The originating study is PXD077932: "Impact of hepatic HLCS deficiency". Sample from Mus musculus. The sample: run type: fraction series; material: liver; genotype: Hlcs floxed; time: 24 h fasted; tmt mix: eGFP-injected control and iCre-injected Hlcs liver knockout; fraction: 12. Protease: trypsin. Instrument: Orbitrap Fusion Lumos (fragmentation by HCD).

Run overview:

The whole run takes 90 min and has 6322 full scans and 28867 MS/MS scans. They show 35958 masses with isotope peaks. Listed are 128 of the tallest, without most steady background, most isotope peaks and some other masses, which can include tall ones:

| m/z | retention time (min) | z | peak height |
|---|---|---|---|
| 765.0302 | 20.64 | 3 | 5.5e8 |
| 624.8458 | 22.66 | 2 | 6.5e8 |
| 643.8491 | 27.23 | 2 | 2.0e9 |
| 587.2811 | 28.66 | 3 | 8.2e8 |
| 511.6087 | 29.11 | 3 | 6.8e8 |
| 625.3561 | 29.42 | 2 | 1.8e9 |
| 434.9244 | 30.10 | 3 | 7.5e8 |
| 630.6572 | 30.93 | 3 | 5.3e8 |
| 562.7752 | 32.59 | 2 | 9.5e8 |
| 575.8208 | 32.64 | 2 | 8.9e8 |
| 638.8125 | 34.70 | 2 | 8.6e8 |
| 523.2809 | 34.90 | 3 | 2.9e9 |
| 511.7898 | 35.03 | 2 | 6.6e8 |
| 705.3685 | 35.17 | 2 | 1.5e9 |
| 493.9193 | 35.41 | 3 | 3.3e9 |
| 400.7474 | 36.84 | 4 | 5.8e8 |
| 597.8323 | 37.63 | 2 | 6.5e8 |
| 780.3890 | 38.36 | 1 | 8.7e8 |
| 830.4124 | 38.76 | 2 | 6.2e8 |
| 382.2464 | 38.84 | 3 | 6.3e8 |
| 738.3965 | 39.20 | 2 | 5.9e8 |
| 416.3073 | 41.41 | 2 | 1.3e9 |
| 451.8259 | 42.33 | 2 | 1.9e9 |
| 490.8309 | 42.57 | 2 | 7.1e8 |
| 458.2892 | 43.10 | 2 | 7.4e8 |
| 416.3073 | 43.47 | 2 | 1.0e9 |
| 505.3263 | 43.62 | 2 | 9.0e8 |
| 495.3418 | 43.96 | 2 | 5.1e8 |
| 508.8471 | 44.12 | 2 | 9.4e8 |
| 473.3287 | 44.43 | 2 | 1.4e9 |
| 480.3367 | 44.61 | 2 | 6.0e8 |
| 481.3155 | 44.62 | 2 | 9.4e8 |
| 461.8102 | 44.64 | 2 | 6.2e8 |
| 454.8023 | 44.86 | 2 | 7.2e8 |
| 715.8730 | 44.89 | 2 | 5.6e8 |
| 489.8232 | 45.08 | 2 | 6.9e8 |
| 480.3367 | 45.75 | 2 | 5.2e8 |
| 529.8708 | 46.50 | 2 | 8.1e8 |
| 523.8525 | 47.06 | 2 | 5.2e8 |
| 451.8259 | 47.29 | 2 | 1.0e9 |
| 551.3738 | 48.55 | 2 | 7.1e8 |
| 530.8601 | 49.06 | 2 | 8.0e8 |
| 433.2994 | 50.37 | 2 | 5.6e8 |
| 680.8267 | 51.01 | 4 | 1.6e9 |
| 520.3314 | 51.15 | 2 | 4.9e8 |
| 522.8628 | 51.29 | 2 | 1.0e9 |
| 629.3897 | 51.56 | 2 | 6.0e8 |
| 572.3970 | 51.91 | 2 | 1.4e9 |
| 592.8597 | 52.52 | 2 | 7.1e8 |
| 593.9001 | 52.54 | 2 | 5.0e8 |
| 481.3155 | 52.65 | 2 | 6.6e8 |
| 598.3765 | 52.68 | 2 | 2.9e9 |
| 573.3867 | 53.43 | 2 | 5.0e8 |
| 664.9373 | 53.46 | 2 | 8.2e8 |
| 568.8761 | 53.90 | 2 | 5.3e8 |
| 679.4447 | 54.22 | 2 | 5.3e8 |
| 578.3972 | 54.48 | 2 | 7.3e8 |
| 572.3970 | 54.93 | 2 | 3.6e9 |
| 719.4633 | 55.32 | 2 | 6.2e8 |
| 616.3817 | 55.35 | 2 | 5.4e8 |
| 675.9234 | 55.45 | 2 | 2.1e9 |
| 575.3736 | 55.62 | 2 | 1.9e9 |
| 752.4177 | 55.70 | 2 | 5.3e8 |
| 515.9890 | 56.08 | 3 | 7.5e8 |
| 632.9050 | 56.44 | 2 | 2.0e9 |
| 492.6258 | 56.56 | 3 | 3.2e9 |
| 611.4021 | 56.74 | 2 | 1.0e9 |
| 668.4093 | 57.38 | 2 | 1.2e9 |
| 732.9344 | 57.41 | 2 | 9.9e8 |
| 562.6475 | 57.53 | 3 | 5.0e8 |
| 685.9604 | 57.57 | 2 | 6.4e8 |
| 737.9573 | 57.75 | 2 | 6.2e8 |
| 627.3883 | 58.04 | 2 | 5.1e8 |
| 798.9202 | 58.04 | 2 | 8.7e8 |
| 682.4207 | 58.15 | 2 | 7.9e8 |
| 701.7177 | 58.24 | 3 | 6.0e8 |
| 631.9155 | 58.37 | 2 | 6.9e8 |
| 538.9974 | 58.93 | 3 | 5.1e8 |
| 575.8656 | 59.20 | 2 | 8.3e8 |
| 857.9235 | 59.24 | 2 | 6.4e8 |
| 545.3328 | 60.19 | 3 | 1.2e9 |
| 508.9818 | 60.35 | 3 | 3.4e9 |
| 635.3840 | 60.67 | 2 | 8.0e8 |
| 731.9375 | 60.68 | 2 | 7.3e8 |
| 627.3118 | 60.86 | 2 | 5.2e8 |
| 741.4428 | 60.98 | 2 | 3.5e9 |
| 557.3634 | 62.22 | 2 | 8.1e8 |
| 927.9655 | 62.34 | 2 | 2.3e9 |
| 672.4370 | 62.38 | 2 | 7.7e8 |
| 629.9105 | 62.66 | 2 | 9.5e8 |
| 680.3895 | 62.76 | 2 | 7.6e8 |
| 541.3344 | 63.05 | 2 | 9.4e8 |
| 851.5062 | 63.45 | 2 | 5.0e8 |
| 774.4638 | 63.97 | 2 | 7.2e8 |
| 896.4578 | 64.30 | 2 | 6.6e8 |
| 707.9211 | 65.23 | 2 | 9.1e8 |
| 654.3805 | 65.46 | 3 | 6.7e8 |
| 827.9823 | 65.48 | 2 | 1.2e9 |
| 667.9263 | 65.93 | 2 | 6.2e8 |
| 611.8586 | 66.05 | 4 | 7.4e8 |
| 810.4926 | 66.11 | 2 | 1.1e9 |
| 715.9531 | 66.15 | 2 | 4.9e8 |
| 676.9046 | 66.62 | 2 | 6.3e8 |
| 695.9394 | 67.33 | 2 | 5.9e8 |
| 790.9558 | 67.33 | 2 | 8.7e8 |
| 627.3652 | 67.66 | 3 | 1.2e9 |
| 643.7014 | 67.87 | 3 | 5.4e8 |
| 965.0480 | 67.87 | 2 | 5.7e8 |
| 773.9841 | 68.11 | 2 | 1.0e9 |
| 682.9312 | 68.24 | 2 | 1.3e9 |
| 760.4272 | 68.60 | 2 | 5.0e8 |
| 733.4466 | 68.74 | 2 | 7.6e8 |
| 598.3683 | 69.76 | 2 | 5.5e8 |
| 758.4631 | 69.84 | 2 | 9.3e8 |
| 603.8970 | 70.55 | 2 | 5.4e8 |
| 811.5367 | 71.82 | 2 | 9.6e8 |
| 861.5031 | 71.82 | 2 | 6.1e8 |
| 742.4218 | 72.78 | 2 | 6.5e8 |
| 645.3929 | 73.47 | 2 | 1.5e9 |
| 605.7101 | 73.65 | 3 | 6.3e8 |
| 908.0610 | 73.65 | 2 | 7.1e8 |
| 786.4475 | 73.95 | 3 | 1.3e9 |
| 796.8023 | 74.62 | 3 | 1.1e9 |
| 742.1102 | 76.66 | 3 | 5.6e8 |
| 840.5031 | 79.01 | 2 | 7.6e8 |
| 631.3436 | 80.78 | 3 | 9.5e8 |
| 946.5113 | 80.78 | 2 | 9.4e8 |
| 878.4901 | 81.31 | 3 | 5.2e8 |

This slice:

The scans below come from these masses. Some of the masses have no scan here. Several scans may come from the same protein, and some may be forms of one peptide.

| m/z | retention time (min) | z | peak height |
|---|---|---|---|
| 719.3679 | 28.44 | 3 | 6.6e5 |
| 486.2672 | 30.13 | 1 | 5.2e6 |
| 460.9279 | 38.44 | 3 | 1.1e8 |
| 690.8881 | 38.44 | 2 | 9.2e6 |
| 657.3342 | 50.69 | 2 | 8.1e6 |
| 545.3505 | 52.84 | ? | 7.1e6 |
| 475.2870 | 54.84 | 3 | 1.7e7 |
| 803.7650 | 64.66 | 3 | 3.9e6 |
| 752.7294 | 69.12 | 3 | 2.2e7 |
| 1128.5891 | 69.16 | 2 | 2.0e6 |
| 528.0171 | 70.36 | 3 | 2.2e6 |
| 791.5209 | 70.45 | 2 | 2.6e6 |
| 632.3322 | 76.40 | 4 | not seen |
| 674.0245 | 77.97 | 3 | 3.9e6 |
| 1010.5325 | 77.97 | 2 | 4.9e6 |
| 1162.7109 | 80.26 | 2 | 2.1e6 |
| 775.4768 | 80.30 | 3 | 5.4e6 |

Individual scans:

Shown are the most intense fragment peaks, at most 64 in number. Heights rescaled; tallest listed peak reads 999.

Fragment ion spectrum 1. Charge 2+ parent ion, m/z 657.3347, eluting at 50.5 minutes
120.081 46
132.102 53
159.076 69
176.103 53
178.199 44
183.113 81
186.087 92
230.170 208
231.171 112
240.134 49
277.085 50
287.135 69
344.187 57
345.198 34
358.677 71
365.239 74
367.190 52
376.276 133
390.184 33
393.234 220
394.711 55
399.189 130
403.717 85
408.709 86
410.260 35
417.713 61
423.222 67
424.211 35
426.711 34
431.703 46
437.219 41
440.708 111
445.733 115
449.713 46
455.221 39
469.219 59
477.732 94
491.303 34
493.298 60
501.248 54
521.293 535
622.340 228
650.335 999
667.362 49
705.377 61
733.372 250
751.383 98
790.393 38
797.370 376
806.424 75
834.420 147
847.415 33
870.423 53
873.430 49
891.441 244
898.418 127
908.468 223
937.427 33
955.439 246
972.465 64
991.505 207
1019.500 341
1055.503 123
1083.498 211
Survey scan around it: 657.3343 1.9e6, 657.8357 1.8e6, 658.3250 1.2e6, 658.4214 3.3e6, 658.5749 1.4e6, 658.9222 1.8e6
Putative IDs:
1. [TMT6plex]-YQEM[Oxidation]TGQVL (99%)
Annotated peaks: 650.335 -> b3, 521.293 -> b2, 797.370 -> b4, 1019.500 -> b7-CH4SO, 733.372 -> b4-CH4SO, 955.439 -> b6, 891.441 -> b6-CH4SO, 622.340 -> a3, 393.234 -> b1, 1083.498 -> b7, 230.170 -> tag ion, 834.420 -> b5-CH4SO, 898.418 -> b5, 1055.503 -> a7, 231.171 -> y2, 186.087 -> internal GQ, 365.239 -> a1, 159.076 -> internal TG, 287.135 -> internal TGQ, 493.298 -> a2, 132.102 -> y1, 870.423 -> a5, 277.085 -> internal EM[Oxidation], 937.427 -> b6-H2O

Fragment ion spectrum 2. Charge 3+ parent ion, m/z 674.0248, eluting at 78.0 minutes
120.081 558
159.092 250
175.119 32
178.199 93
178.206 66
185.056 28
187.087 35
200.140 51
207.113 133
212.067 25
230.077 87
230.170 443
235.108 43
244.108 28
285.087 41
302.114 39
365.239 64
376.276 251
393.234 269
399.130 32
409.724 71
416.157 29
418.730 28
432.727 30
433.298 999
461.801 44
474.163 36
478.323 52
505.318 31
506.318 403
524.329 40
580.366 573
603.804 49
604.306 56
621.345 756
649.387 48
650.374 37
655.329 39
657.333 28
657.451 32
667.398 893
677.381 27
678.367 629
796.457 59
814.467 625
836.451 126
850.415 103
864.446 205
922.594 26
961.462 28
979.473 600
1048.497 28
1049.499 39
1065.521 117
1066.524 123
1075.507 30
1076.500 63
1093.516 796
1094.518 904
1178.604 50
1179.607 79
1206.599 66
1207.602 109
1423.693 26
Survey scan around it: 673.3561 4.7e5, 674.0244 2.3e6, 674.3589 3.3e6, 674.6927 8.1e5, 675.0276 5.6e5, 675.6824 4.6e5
Putative IDs:
1. [TMT6plex]-YLN[Deamidated]GWDNIFSFGK[TMT6plex] (99%)
Annotated peaks: 433.298 -> y2, 1094.518 -> b7 13C, 667.398 -> y4, 1093.516 -> b7, 621.345 -> b3, 678.367 -> b4, 814.467 -> y5, 979.473 -> b6, 580.366 -> y3, 120.081 -> immonium F, 230.170 -> tag ion, 506.318 -> b2, 393.234 -> b1, 376.276 -> y1, 159.092 -> immonium W, 864.446 -> b5, 207.113 -> internal FS-CO, 836.451 -> a5, 1066.524 -> a7 13C, 1065.521 -> a7, 230.077 -> internal DN, 1206.599 -> b8, 365.239 -> a1, 796.457 -> y5-H2O, 478.323 -> a2, 1178.604 -> a8, 649.387 -> y4-H2O, 235.108 -> internal FS, 302.114 -> internal WD, 650.374 -> y4-NH3, 474.163 -> internal N[Deamidated]GWD, 1075.507 -> b7-H2O, 416.157 -> internal WDN, 961.462 -> b6-H2O, 244.108 -> internal GW

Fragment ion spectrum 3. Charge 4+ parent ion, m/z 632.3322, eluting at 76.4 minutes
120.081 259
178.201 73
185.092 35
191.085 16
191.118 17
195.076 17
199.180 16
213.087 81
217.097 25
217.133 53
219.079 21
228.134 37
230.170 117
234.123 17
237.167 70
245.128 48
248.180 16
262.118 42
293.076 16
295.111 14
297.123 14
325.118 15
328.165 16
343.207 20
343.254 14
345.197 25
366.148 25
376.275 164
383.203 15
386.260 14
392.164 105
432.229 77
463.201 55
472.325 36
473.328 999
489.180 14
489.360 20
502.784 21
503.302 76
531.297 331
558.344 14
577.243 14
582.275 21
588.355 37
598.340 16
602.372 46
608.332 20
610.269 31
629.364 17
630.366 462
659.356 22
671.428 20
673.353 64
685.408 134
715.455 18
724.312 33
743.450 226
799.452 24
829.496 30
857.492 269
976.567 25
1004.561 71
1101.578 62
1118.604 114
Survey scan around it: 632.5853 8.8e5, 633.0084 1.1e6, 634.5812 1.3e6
Putative IDs:
1. [TMT6plex]-DSVVLNFNPFM[Oxidation]AFNPDPK[TMT6plex] (99%)
Annotated peaks: 473.328 -> y2, 630.366 -> b4, 531.297 -> b3, 857.492 -> b6, 120.081 -> immonium F, 743.450 -> b5, 376.275 -> y1, 685.408 -> y4, 230.170 -> tag ion, 1118.604 -> b8, 392.164 -> internal PFM[Oxidation], 213.087 -> internal PD, 432.229 -> b2, 503.302 -> a3, 1004.561 -> b7, 237.167 -> y2²⁺, 1101.578 -> b8-NH3, 463.201 -> internal PFM[Oxidation]A, 217.133 -> internal PF-CO, 245.128 -> internal PF, 602.372 -> a4, 262.118 -> internal NF, 228.134 -> internal LN, 588.355 -> y3, 185.092 -> internal PD-CO, 724.312 -> internal PFM[Oxidation]AFN, 610.269 -> internal PFM[Oxidation]AF, 829.496 -> a6, 345.197 -> b1, 366.148 -> internal FM[Oxidation]A, 976.567 -> a7, 799.452 -> y5, 219.079 -> internal M[Oxidation]A, 343.207 -> y4²⁺, 715.455 -> a5, 234.123 -> internal NF-CO, 191.085 -> internal M[Oxidation]A-CO, 295.111 -> internal FM[Oxidation]

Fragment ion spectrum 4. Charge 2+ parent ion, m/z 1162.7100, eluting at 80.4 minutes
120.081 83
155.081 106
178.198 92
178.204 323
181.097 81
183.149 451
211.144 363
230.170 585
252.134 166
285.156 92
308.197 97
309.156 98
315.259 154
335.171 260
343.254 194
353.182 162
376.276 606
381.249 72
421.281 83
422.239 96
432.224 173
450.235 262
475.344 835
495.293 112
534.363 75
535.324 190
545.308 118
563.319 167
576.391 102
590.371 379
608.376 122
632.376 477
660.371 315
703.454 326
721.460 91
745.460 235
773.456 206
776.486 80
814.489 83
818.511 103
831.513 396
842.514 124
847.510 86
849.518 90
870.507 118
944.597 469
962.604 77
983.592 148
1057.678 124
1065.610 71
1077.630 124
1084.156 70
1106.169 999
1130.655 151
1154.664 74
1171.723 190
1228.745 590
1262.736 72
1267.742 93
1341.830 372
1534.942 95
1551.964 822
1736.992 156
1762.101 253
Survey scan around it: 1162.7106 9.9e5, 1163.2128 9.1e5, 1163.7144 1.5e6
Putative IDs:
1. LPPGPTPLPIIGNILQIDVK[TMT6plex] (99%)
Annotated peaks: 1106.169 -> y19²⁺, 475.344 -> y2, 1551.964 -> y12, 376.276 -> y1, 1228.745 -> y9, 230.170 -> tag ion, 632.376 -> a7, 944.597 -> y6, 183.149 -> a2, 831.513 -> y5, 590.371 -> y3, 1341.830 -> y10, 211.144 -> b2, 703.454 -> y4, 660.371 -> b7, 450.235 -> internal PPGPT, 1762.101 -> y14, 745.460 -> a8, 773.456 -> b8, 1171.723 -> y8, 535.324 -> a6, 563.319 -> b6, 252.134 -> internal PPG, 353.182 -> internal PGPT, 983.592 -> b10, 842.514 -> a9, 1057.678 -> y7, 608.376 -> internal PIIGNI, 545.308 -> b6-H2O, 870.507 -> b9, 495.293 -> internal PIIGN, 155.081 -> internal PG, 308.197 -> b3, 1534.942 -> y12-NH3, 1267.742 -> b13, 285.156 -> internal IGN, 421.281 -> internal PLPI, 814.489 -> y5-NH3, 776.486 -> y12²⁺, 534.363 -> internal PLPII, 381.249 -> internal PIIG

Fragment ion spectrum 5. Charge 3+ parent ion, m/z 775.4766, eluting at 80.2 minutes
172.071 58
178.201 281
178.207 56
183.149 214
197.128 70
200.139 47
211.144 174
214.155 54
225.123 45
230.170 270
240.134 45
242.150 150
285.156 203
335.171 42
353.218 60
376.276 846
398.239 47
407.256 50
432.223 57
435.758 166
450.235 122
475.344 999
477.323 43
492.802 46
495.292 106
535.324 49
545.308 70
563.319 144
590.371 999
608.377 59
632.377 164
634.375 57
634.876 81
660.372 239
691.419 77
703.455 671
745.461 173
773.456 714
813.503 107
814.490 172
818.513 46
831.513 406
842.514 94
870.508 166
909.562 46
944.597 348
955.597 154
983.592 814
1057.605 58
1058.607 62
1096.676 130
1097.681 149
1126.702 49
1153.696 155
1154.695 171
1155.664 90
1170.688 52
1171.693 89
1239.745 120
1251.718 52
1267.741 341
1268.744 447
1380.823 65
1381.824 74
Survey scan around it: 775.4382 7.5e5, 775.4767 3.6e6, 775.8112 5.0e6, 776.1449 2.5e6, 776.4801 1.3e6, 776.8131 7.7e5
The same neutral mass as scan 4, in a different charge state and at about the same time. The peaks in common include scan 4's b10, b13, y1, y2, y3, y4, y5 and y6.
Putative IDs:
1. LPPGPTPLPIIGNILQIDVK[TMT6plex] (95%)
Annotated peaks: 475.344 -> y2, 590.371 -> y3, 376.276 -> y1, 983.592 -> b10, 773.456 -> b8, 703.455 -> y4, 1268.744 -> b13 13C, 831.513 -> y5, 944.597 -> y6, 1267.741 -> b13, 230.170 -> tag ion, 660.372 -> b7, 183.149 -> a2, 285.156 -> internal IGN, 211.144 -> b2, 745.461 -> a8, 814.490 -> y5-NH3, 1154.695 -> y8-NH3, 870.508 -> b9, 632.377 -> a7, 1153.696 -> b12, 955.597 -> a10, 242.150 -> internal LQ, 1097.681 -> b11 13C, 563.319 -> b6, 1096.676 -> b11, 450.235 -> internal PPGPT, 1239.745 -> a13, 813.503 -> y5-H2O, 495.292 -> internal PIIGN, 842.514 -> a9, 1381.824 -> b14 13C, 545.308 -> b6-H2O, 1380.823 -> b14, 608.377 -> internal PIIGNI, 172.071 -> internal GN, 214.155 -> internal LQ-CO, 407.256 -> y5-H2O²⁺, 535.324 -> a6, 398.239 -> internal IIGN

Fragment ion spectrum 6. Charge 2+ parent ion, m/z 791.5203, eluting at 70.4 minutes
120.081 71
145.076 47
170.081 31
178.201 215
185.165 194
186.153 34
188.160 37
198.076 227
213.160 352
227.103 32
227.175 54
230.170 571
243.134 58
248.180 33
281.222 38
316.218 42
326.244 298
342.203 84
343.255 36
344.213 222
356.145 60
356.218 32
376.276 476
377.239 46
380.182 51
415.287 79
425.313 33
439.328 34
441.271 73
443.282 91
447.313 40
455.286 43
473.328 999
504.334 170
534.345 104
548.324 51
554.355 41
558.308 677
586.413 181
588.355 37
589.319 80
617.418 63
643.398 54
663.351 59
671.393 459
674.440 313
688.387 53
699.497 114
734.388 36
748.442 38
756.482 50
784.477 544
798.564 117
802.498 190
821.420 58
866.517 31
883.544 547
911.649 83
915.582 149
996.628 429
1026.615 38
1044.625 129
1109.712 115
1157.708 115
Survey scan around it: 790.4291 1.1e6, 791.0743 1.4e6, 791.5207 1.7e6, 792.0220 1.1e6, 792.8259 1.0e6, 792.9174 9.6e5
Putative IDs:
1. [TMT6plex]-NVDIIVLLPK[TMT6plex] (99%)
Annotated peaks: 473.328 -> y2, 558.308 -> b3, 230.170 -> tag ion, 883.544 -> b6, 784.477 -> b5, 376.276 -> y1, 671.393 -> b4, 996.628 -> b7, 213.160 -> internal IV, 326.244 -> internal IIV, 344.213 -> b1, 185.165 -> internal IV-CO, 586.413 -> y3, 798.564 -> y5, 1109.712 -> b8, 699.497 -> y4, 443.282 -> b2, 342.203 -> internal DII, 911.649 -> y6, 415.287 -> a2, 441.271 -> internal VDII, 643.398 -> a4, 227.175 -> internal II, 756.482 -> a5, 316.218 -> a1, 439.328 -> internal IIVL, 866.517 -> b6-NH3

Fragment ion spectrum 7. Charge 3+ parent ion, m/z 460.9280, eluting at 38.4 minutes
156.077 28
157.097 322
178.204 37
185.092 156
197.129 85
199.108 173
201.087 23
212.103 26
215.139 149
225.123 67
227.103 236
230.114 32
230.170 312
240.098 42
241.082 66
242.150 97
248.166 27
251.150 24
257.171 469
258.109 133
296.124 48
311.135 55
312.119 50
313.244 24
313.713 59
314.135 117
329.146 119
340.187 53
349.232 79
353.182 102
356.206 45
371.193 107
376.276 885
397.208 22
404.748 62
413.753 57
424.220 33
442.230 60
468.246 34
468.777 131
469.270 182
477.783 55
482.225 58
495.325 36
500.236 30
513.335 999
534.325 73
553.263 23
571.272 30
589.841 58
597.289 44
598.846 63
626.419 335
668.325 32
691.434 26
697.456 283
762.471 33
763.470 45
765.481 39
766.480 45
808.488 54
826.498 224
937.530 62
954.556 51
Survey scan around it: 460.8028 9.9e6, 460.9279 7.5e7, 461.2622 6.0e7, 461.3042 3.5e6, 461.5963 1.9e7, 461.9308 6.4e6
Putative IDs:
1. SPEIQEALHK[TMT6plex] (99%)
Annotated peaks: 513.335 -> y2, 376.276 -> y1, 257.171 -> y2²⁺, 626.419 -> y3, 157.097 -> a2, 230.170 -> tag ion, 697.456 -> y4, 227.103 -> internal PE, 826.498 -> y5, 469.270 -> y6-NH3²⁺, 199.108 -> internal PE-CO, 185.092 -> b2, 258.109 -> internal QE, 468.777 -> y6-H2O²⁺, 329.146 -> internal QEA, 314.135 -> b3, 371.193 -> internal EIQ, 353.182 -> internal EIQ-H2O, 242.150 -> internal IQ, 349.232 -> y4²⁺, 534.325 -> y7²⁺, 598.846 -> y8²⁺, 937.530 -> y6-NH3, 404.748 -> y5-H2O²⁺, 442.230 -> internal IQEA, 313.713 -> y3²⁺, 589.841 -> y8-H2O²⁺, 413.753 -> y5²⁺, 311.135 -> internal QEA-H2O, 477.783 -> y6²⁺, 808.488 -> y5-H2O, 340.187 -> internal PEI, 954.556 -> y6, 296.124 -> b3-H2O, 597.289 -> internal PEIQE, 240.098 -> internal QE-H2O, 495.325 -> y2-H2O, 468.246 -> internal PEIQ, 668.325 -> internal PEIQEA, 230.114 -> internal QE-CO, 500.236 -> internal EIQE, 251.150 -> internal LH, 201.087 -> internal EA

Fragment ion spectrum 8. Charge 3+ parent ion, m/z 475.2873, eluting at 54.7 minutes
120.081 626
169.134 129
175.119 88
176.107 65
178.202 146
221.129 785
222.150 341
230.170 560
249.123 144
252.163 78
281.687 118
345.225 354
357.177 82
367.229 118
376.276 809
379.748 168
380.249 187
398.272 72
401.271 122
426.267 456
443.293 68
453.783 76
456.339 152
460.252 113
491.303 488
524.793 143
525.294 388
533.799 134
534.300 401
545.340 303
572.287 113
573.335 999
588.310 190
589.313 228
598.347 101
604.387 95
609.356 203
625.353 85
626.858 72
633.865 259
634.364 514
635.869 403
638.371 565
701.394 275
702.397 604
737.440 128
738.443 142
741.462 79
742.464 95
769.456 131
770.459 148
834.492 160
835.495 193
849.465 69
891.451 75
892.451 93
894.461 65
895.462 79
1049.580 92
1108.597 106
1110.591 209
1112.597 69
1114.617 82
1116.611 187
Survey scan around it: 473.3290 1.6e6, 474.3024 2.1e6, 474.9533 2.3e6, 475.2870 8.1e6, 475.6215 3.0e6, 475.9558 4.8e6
Putative IDs:
1. [TMT6plex]-GRFPVFDK[TMT6plex] (99%)
Annotated peaks: 573.335 -> b3-NH3, 376.276 -> y1, 120.081 -> immonium F, 638.371 -> y3, 230.170 -> tag ion, 491.303 -> y2, 426.267 -> b2-NH3, 222.150 -> b2²⁺, 834.492 -> y5, 524.793 -> b7²⁺, 769.456 -> b5-NH3, 737.440 -> y4, 443.293 -> b2

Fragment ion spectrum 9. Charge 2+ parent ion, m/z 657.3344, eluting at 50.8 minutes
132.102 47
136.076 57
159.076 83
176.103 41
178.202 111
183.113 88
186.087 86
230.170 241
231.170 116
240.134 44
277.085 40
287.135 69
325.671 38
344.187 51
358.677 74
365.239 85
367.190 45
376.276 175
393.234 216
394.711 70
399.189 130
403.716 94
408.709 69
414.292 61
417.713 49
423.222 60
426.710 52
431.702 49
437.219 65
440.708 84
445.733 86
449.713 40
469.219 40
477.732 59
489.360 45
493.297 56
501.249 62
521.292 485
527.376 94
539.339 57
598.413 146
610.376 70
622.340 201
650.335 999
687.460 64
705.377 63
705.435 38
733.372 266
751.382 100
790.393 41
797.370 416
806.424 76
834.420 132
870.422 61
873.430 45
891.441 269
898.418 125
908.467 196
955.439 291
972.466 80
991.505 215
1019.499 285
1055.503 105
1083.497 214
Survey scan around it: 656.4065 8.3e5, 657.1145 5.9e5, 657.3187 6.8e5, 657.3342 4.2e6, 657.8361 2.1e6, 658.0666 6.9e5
The same precursor as scan 1 and at about the same time. Recurring here: scan 1's b2, b3, b4, b5, b6, b7, y1 and y2.
Putative IDs:
1. [TMT6plex]-YQEM[Oxidation]TGQVL (99%)
Annotated peaks: 650.335 -> b3, 521.292 -> b2, 797.370 -> b4, 955.439 -> b6, 1019.499 -> b7-CH4SO, 891.441 -> b6-CH4SO, 733.372 -> b4-CH4SO, 230.170 -> tag ion, 393.234 -> b1, 1083.497 -> b7, 622.340 -> a3, 834.420 -> b5-CH4SO, 898.418 -> b5, 231.170 -> y2, 1055.503 -> a7, 186.087 -> internal GQ, 365.239 -> a1, 159.076 -> internal TG, 287.135 -> internal TGQ, 870.422 -> a5, 136.076 -> immonium Y, 493.297 -> a2, 132.102 -> y1, 277.085 -> internal EM[Oxidation]

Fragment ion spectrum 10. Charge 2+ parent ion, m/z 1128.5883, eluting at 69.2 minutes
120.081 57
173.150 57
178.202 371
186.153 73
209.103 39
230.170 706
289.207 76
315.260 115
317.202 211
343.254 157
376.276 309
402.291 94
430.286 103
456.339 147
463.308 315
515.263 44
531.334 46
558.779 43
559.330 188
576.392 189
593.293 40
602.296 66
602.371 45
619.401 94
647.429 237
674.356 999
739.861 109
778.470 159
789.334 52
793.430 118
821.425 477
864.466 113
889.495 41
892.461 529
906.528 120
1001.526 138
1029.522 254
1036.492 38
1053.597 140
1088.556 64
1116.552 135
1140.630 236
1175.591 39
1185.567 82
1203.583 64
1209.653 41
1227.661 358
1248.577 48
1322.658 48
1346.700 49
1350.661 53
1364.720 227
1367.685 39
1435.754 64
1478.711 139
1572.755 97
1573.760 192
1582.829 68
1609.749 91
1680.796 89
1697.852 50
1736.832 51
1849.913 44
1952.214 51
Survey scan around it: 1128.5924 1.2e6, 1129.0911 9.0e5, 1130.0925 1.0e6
Putative IDs:
1. [TMT6plex]-SIEDFAHSSFQMALSK[TMT6plex] (99%)
Annotated peaks: 674.356 -> b4, 230.170 -> tag ion, 892.461 -> b6, 821.425 -> b5, 1227.661 -> y9, 463.308 -> y2, 376.276 -> y1, 1029.522 -> b7, 647.429 -> y4, 1140.630 -> y8, 1364.720 -> y10, 317.202 -> b1, 576.392 -> y3, 559.330 -> b3, 778.470 -> y5, 1053.597 -> y7, 1478.711 -> b11, 1001.526 -> a7, 1116.552 -> b8, 906.528 -> y6, 793.430 -> a5, 864.466 -> a6, 739.861 -> b11²⁺, 430.286 -> b2, 402.291 -> a2, 1609.749 -> b12, 1680.796 -> b13, 1185.567 -> b9-H2O, 289.207 -> a1, 1582.829 -> y12, 602.296 -> b9²⁺, 1435.754 -> y11, 1203.583 -> b9, 1088.556 -> a8, 120.081 -> immonium F, 1350.661 -> b10, 1697.852 -> y13, 1346.700 -> y10-H2O, 1322.658 -> a10, 531.334 -> a3, 558.779 -> b8²⁺, 889.495 -> y6-NH3, 1209.653 -> y9-H2O, 593.293 -> b9-H2O²⁺, 209.103 -> internal AH, 1175.591 -> a9

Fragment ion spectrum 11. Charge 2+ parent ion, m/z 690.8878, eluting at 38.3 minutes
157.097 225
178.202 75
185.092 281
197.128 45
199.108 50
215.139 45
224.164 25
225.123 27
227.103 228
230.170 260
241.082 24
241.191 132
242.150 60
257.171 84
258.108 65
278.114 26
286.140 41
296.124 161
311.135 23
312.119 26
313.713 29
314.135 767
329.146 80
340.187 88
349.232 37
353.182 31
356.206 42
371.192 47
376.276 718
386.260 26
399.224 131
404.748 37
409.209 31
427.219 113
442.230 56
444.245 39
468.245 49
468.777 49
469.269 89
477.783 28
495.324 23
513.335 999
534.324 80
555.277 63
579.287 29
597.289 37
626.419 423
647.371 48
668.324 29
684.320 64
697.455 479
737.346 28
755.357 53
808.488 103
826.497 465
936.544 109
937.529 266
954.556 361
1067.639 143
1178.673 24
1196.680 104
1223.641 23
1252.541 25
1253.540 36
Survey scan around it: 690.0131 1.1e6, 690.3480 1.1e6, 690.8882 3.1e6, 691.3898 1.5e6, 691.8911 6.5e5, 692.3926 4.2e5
The same neutral mass as scan 7, at another charge and at about the same time. The peaks in common include scan 7's y1, y2, y3, y4, y5, y6, y6²⁺ and y7²⁺.
Putative IDs:
1. SPEIQEALHK[TMT6plex] (99%)
Annotated peaks: 513.335 -> y2, 314.135 -> b3, 376.276 -> y1, 697.455 -> y4, 826.497 -> y5, 626.419 -> y3, 954.556 -> y6, 185.092 -> b2, 937.529 -> y6-NH3, 230.170 -> tag ion, 227.103 -> internal PE, 157.097 -> a2, 296.124 -> b3-H2O, 1067.639 -> y7, 399.224 -> a4, 427.219 -> b4, 936.544 -> y6-H2O, 1196.680 -> y8, 808.488 -> y5-H2O, 469.269 -> y6-NH3²⁺, 340.187 -> internal PEI, 329.146 -> internal QEA, 534.324 -> y7²⁺, 258.108 -> internal QE, 684.320 -> b6, 555.277 -> b5, 242.150 -> internal IQ, 442.230 -> internal IQEA, 755.357 -> b7, 199.108 -> internal PE-CO, 468.245 -> internal PEIQ, 468.777 -> y6-H2O²⁺, 647.371 -> y9²⁺, 371.192 -> internal EIQ, 286.140 -> a3, 404.748 -> y5-H2O²⁺, 597.289 -> internal PEIQE, 409.209 -> b4-H2O, 353.182 -> internal EIQ-H2O, 668.324 -> internal PEIQEA, 477.783 -> y6²⁺, 737.346 -> b7-H2O, 1178.673 -> y8-H2O, 495.324 -> y2-H2O, 311.135 -> internal QEA-H2O

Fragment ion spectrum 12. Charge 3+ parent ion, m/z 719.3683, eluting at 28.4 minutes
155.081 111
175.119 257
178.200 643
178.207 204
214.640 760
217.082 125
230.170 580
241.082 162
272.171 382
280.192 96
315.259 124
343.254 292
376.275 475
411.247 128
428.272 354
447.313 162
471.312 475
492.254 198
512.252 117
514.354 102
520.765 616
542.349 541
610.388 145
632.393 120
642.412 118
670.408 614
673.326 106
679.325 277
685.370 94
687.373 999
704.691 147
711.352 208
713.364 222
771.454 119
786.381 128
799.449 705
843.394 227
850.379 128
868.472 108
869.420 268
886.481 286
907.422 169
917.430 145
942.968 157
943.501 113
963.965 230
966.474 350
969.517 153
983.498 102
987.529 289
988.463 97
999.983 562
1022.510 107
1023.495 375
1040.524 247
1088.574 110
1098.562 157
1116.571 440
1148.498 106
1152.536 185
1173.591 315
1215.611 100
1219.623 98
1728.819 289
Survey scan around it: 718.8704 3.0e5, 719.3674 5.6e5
Putative IDs:
1. [TMT6plex]-LQAQESTEGPGTGQDRPR (99%)
Annotated peaks: 214.640 -> y3²⁺, 799.449 -> b5, 520.765 -> y10²⁺, 670.408 -> b4, 230.170 -> tag ion, 542.349 -> b3, 471.312 -> b2, 1116.571 -> b8, 272.171 -> y2, 1023.495 -> y10-NH3, 428.272 -> y3, 966.474 -> y9-NH3, 1173.591 -> b9, 343.254 -> b1, 1728.819 -> b15, 987.529 -> b7, 886.481 -> b6, 679.325 -> y13²⁺, 869.420 -> y8-NH3, 175.119 -> y1, 1040.524 -> y10, 843.394 -> y16²⁺, 713.364 -> prec-H2O³⁺, 711.352 -> y6-NH3, 492.254 -> y9²⁺, 1152.536 -> y11-NH3, 907.422 -> y17²⁺, 942.968 -> b16²⁺, 1098.562 -> b8-H2O, 969.517 -> b7-H2O, 411.247 -> y3-NH3, 217.082 -> internal ES, 315.259 -> a1, 771.454 -> a5, 642.412 -> a4, 512.252 -> y10-NH3²⁺, 155.081 -> internal GP, 1088.574 -> a8, 868.472 -> b6-H2O, 1022.510 -> y10-H2O, 983.498 -> y9, 514.354 -> a3

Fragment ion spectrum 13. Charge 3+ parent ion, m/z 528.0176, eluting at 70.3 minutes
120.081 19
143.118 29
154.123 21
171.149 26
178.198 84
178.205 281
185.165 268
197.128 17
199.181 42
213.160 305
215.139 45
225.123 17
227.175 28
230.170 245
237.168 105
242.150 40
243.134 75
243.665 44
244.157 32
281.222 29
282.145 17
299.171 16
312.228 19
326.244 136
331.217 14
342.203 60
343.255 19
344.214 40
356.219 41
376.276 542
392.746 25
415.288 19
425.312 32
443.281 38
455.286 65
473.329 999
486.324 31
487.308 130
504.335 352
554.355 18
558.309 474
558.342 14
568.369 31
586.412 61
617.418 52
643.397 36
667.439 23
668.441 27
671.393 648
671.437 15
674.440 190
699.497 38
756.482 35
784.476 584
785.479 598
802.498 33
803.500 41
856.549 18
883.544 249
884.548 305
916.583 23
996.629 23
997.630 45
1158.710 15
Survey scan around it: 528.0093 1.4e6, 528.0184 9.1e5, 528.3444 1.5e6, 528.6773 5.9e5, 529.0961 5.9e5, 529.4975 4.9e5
Same neutral mass as scan 6, in a different charge state and at about the same time. The peaks in common include that scan's b4, b5, b6, b7, y1, y2, y3 and y4.
Putative IDs:
1. [TMT6plex]-NVDIIVLLPK[TMT6plex] (99%)
Annotated peaks: 473.329 -> y2, 671.393 -> b4, 785.479 -> b5 13C, 784.476 -> b5, 376.276 -> y1, 558.309 -> b3, 213.160 -> internal IV, 185.165 -> internal IV-CO, 883.544 -> b6, 230.170 -> tag ion, 326.244 -> internal IIV, 237.168 -> y2²⁺, 586.412 -> y3, 342.203 -> internal DII, 199.181 -> internal II-CO, 344.214 -> b1, 443.281 -> b2, 699.497 -> y4, 643.397 -> a4, 756.482 -> a5, 227.175 -> internal II, 996.629 -> b7, 415.288 -> a2

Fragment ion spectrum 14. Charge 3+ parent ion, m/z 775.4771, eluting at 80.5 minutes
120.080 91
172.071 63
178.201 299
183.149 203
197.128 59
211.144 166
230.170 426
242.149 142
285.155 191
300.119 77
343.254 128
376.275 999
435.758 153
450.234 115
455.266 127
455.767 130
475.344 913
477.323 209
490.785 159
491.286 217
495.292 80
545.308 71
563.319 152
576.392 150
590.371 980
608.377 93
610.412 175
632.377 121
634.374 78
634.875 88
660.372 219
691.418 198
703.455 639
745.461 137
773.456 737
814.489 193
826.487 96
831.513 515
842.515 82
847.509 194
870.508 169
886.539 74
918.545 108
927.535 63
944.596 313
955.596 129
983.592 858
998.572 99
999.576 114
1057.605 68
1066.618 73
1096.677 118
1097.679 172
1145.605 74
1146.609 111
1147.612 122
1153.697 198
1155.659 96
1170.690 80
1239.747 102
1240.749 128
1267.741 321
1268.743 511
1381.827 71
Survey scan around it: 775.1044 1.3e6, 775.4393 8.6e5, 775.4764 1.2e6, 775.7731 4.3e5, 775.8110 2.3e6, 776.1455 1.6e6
The same precursor as scan 5 and at about the same time. Shared peaks include that scan's b12, b13, y1, y2, y3, y4, y5 and y6.
Putative IDs:
1. LPPGPTPLPIIGNILQIDVK[TMT6plex] (95%)
Annotated peaks: 376.275 -> y1, 590.371 -> y3, 475.344 -> y2, 983.592 -> b10, 773.456 -> b8, 703.455 -> y4, 831.513 -> y5, 230.170 -> tag ion, 1267.741 -> b13, 944.596 -> y6, 660.372 -> b7, 183.149 -> a2, 1153.697 -> b12, 814.489 -> y5-NH3, 285.155 -> internal IGN, 870.508 -> b9, 211.144 -> b2, 563.319 -> b6, 242.149 -> internal LQ, 745.461 -> a8, 955.596 -> a10, 1240.749 -> a13 13C, 632.377 -> a7, 1096.677 -> b11, 450.234 -> internal PPGPT, 1239.747 -> a13, 608.377 -> internal PIIGNI, 842.515 -> a9, 495.292 -> internal PIIGN, 545.308 -> b6-H2O, 172.071 -> internal GN

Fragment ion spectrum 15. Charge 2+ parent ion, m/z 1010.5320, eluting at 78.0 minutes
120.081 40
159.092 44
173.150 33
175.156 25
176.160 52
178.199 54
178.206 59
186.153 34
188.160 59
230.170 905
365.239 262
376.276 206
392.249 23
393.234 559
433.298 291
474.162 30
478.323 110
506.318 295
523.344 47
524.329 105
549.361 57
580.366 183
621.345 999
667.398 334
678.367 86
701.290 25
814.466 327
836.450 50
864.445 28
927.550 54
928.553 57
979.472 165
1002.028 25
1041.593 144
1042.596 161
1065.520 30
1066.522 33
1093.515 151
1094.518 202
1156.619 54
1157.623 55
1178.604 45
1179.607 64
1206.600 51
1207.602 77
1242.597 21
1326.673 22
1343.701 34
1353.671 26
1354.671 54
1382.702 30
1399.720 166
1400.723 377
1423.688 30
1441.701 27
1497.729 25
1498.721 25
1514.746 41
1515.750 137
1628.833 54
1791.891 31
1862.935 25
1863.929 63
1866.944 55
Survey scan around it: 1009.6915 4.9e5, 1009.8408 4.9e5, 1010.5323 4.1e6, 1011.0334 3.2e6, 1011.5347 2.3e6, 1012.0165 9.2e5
The same neutral mass as scan 2, in a different charge state and at about the same time. Recurring here: scan 2's b6, b7, b8, y1, y2, y3, y4 and y5.
Putative IDs:
1. [TMT6plex]-YLN[Deamidated]GWDNIFSFGK[TMT6plex] (99%)
Annotated peaks: 621.345 -> b3, 230.170 -> tag ion, 393.234 -> b1, 667.398 -> y4, 814.466 -> y5, 506.318 -> b2, 433.298 -> y2, 365.239 -> a1, 376.276 -> y1, 1094.518 -> b7 13C, 580.366 -> y3, 1399.720 -> y10, 979.472 -> b6, 1042.596 -> y7 13C, 1093.515 -> b7, 1041.593 -> y7, 478.323 -> a2, 678.367 -> b4, 1179.607 -> a8 13C, 928.553 -> y6 13C, 1157.623 -> y8 13C, 927.550 -> y6, 1156.619 -> y8, 1206.600 -> b8, 836.450 -> a5, 1178.604 -> a8, 159.092 -> immonium W, 1514.746 -> y11, 120.081 -> immonium F, 1066.522 -> a7 13C, 1065.520 -> a7, 1382.702 -> y10-NH3, 474.162 -> internal N[Deamidated]GWD, 864.445 -> b5, 1353.671 -> b9, 1498.721 -> y11-NH3 13C, 1497.729 -> y11-NH3, 1002.028 -> prec-NH3²⁺

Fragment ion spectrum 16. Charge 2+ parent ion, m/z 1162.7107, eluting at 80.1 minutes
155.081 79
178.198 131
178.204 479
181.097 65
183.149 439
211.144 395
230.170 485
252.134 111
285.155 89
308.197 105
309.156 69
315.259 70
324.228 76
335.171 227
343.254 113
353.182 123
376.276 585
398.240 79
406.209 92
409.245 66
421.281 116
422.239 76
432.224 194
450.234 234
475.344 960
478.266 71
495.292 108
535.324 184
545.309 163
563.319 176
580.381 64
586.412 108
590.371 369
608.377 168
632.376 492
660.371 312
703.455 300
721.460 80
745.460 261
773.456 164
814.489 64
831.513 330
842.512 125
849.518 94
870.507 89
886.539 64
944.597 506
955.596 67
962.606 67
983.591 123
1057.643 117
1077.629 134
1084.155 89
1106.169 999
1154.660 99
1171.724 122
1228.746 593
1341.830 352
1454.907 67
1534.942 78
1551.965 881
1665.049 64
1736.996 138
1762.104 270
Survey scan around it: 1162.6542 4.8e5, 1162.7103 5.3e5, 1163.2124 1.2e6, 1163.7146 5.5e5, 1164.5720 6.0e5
Same neutral mass as scan 5, in a different charge state and at about the same time. Shared peaks include scan 5's b9, b10, y1, y2, y3, y4, y5 and y6.
Putative IDs:
1. LPPGPTPLPIIGNILQIDVK[TMT6plex] (99%)
Annotated peaks: 1106.169 -> y19²⁺, 475.344 -> y2, 1551.965 -> y12, 1228.746 -> y9, 376.276 -> y1, 944.597 -> y6, 632.376 -> a7, 230.170 -> tag ion, 183.149 -> a2, 211.144 -> b2, 590.371 -> y3, 1341.830 -> y10, 831.513 -> y5, 660.371 -> b7, 703.455 -> y4, 1762.104 -> y14, 745.460 -> a8, 450.234 -> internal PPGPT, 535.324 -> a6, 563.319 -> b6, 608.377 -> internal PIIGNI, 773.456 -> b8, 545.309 -> b6-H2O, 842.512 -> a9, 353.182 -> internal PGPT, 983.591 -> b10, 1171.724 -> y8, 1057.643 -> y18²⁺, 421.281 -> internal PLPI, 252.134 -> internal PPG, 495.292 -> internal PIIGN, 308.197 -> b3, 870.507 -> b9, 285.155 -> internal IGN, 398.240 -> internal IIGN, 155.081 -> internal PG, 1534.942 -> y12-NH3, 324.228 -> internal LPI, 955.596 -> a10, 1454.907 -> y11, 409.245 -> internal PTPL, 1665.049 -> y13, 814.489 -> y5-NH3

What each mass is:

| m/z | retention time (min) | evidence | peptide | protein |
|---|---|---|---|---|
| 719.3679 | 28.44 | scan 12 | [TMT6plex]-LQAQESTEGPGTGQDRPR | Cyp27a1 |
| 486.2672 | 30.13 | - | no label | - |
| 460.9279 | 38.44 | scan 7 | SPEIQEALHK[TMT6plex] | Cyp27a1 |
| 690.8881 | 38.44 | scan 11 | SPEIQEALHK[TMT6plex] | Cyp27a1 |
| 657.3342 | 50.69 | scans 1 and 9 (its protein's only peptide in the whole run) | [TMT6plex]-YQEM[Oxidation]TGQVL | Thrsp (rests on one peptide) |
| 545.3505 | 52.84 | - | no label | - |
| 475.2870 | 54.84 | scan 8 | [TMT6plex]-GRFPVFDK[TMT6plex] | Cyp2c37 |
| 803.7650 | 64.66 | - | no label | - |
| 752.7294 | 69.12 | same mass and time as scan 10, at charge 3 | [TMT6plex]-SIEDFAHSSFQMALSK[TMT6plex] | Idh1 |
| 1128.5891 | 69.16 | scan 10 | [TMT6plex]-SIEDFAHSSFQMALSK[TMT6plex] | Idh1 |
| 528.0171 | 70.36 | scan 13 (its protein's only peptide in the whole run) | [TMT6plex]-NVDIIVLLPK[TMT6plex] | Thnsl2 (rests on one peptide) |
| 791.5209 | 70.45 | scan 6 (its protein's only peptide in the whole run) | [TMT6plex]-NVDIIVLLPK[TMT6plex] | Thnsl2 (rests on one peptide) |
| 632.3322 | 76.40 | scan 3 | [TMT6plex]-DSVVLNFNPFM[Oxidation]AFNPDPK[TMT6plex] | Cpt2 |
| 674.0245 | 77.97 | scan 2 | [TMT6plex]-YLN[Deamidated]GWDNIFSFGK[TMT6plex] | Cyp27a1 |
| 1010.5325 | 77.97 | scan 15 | [TMT6plex]-YLN[Deamidated]GWDNIFSFGK[TMT6plex] | Cyp27a1 |
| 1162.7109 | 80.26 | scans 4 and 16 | LPPGPTPLPIIGNILQIDVK[TMT6plex] | Cyp2c37 (or a close relative) |
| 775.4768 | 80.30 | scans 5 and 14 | LPPGPTPLPIIGNILQIDVK[TMT6plex] | Cyp2c37 (or a close relative) |

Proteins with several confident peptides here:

- Scans 2, 7, 11, 12 and 15: 3 peptides of Sterol 26-hydroxylase, mitochondrial (Cyp27a1, Q9DBG1). These scans cover residues 38-55, 273-285 and 356-365 of its 533 residues.
- Scans 4, 5, 8, 14 and 16: 2 peptides of Cytochrome P450 2C37 (Cyp2c37, P56654). These scans cover residues 29-48 and 98-105 of its 490 residues. 1 of the peptides could also come from a close relative.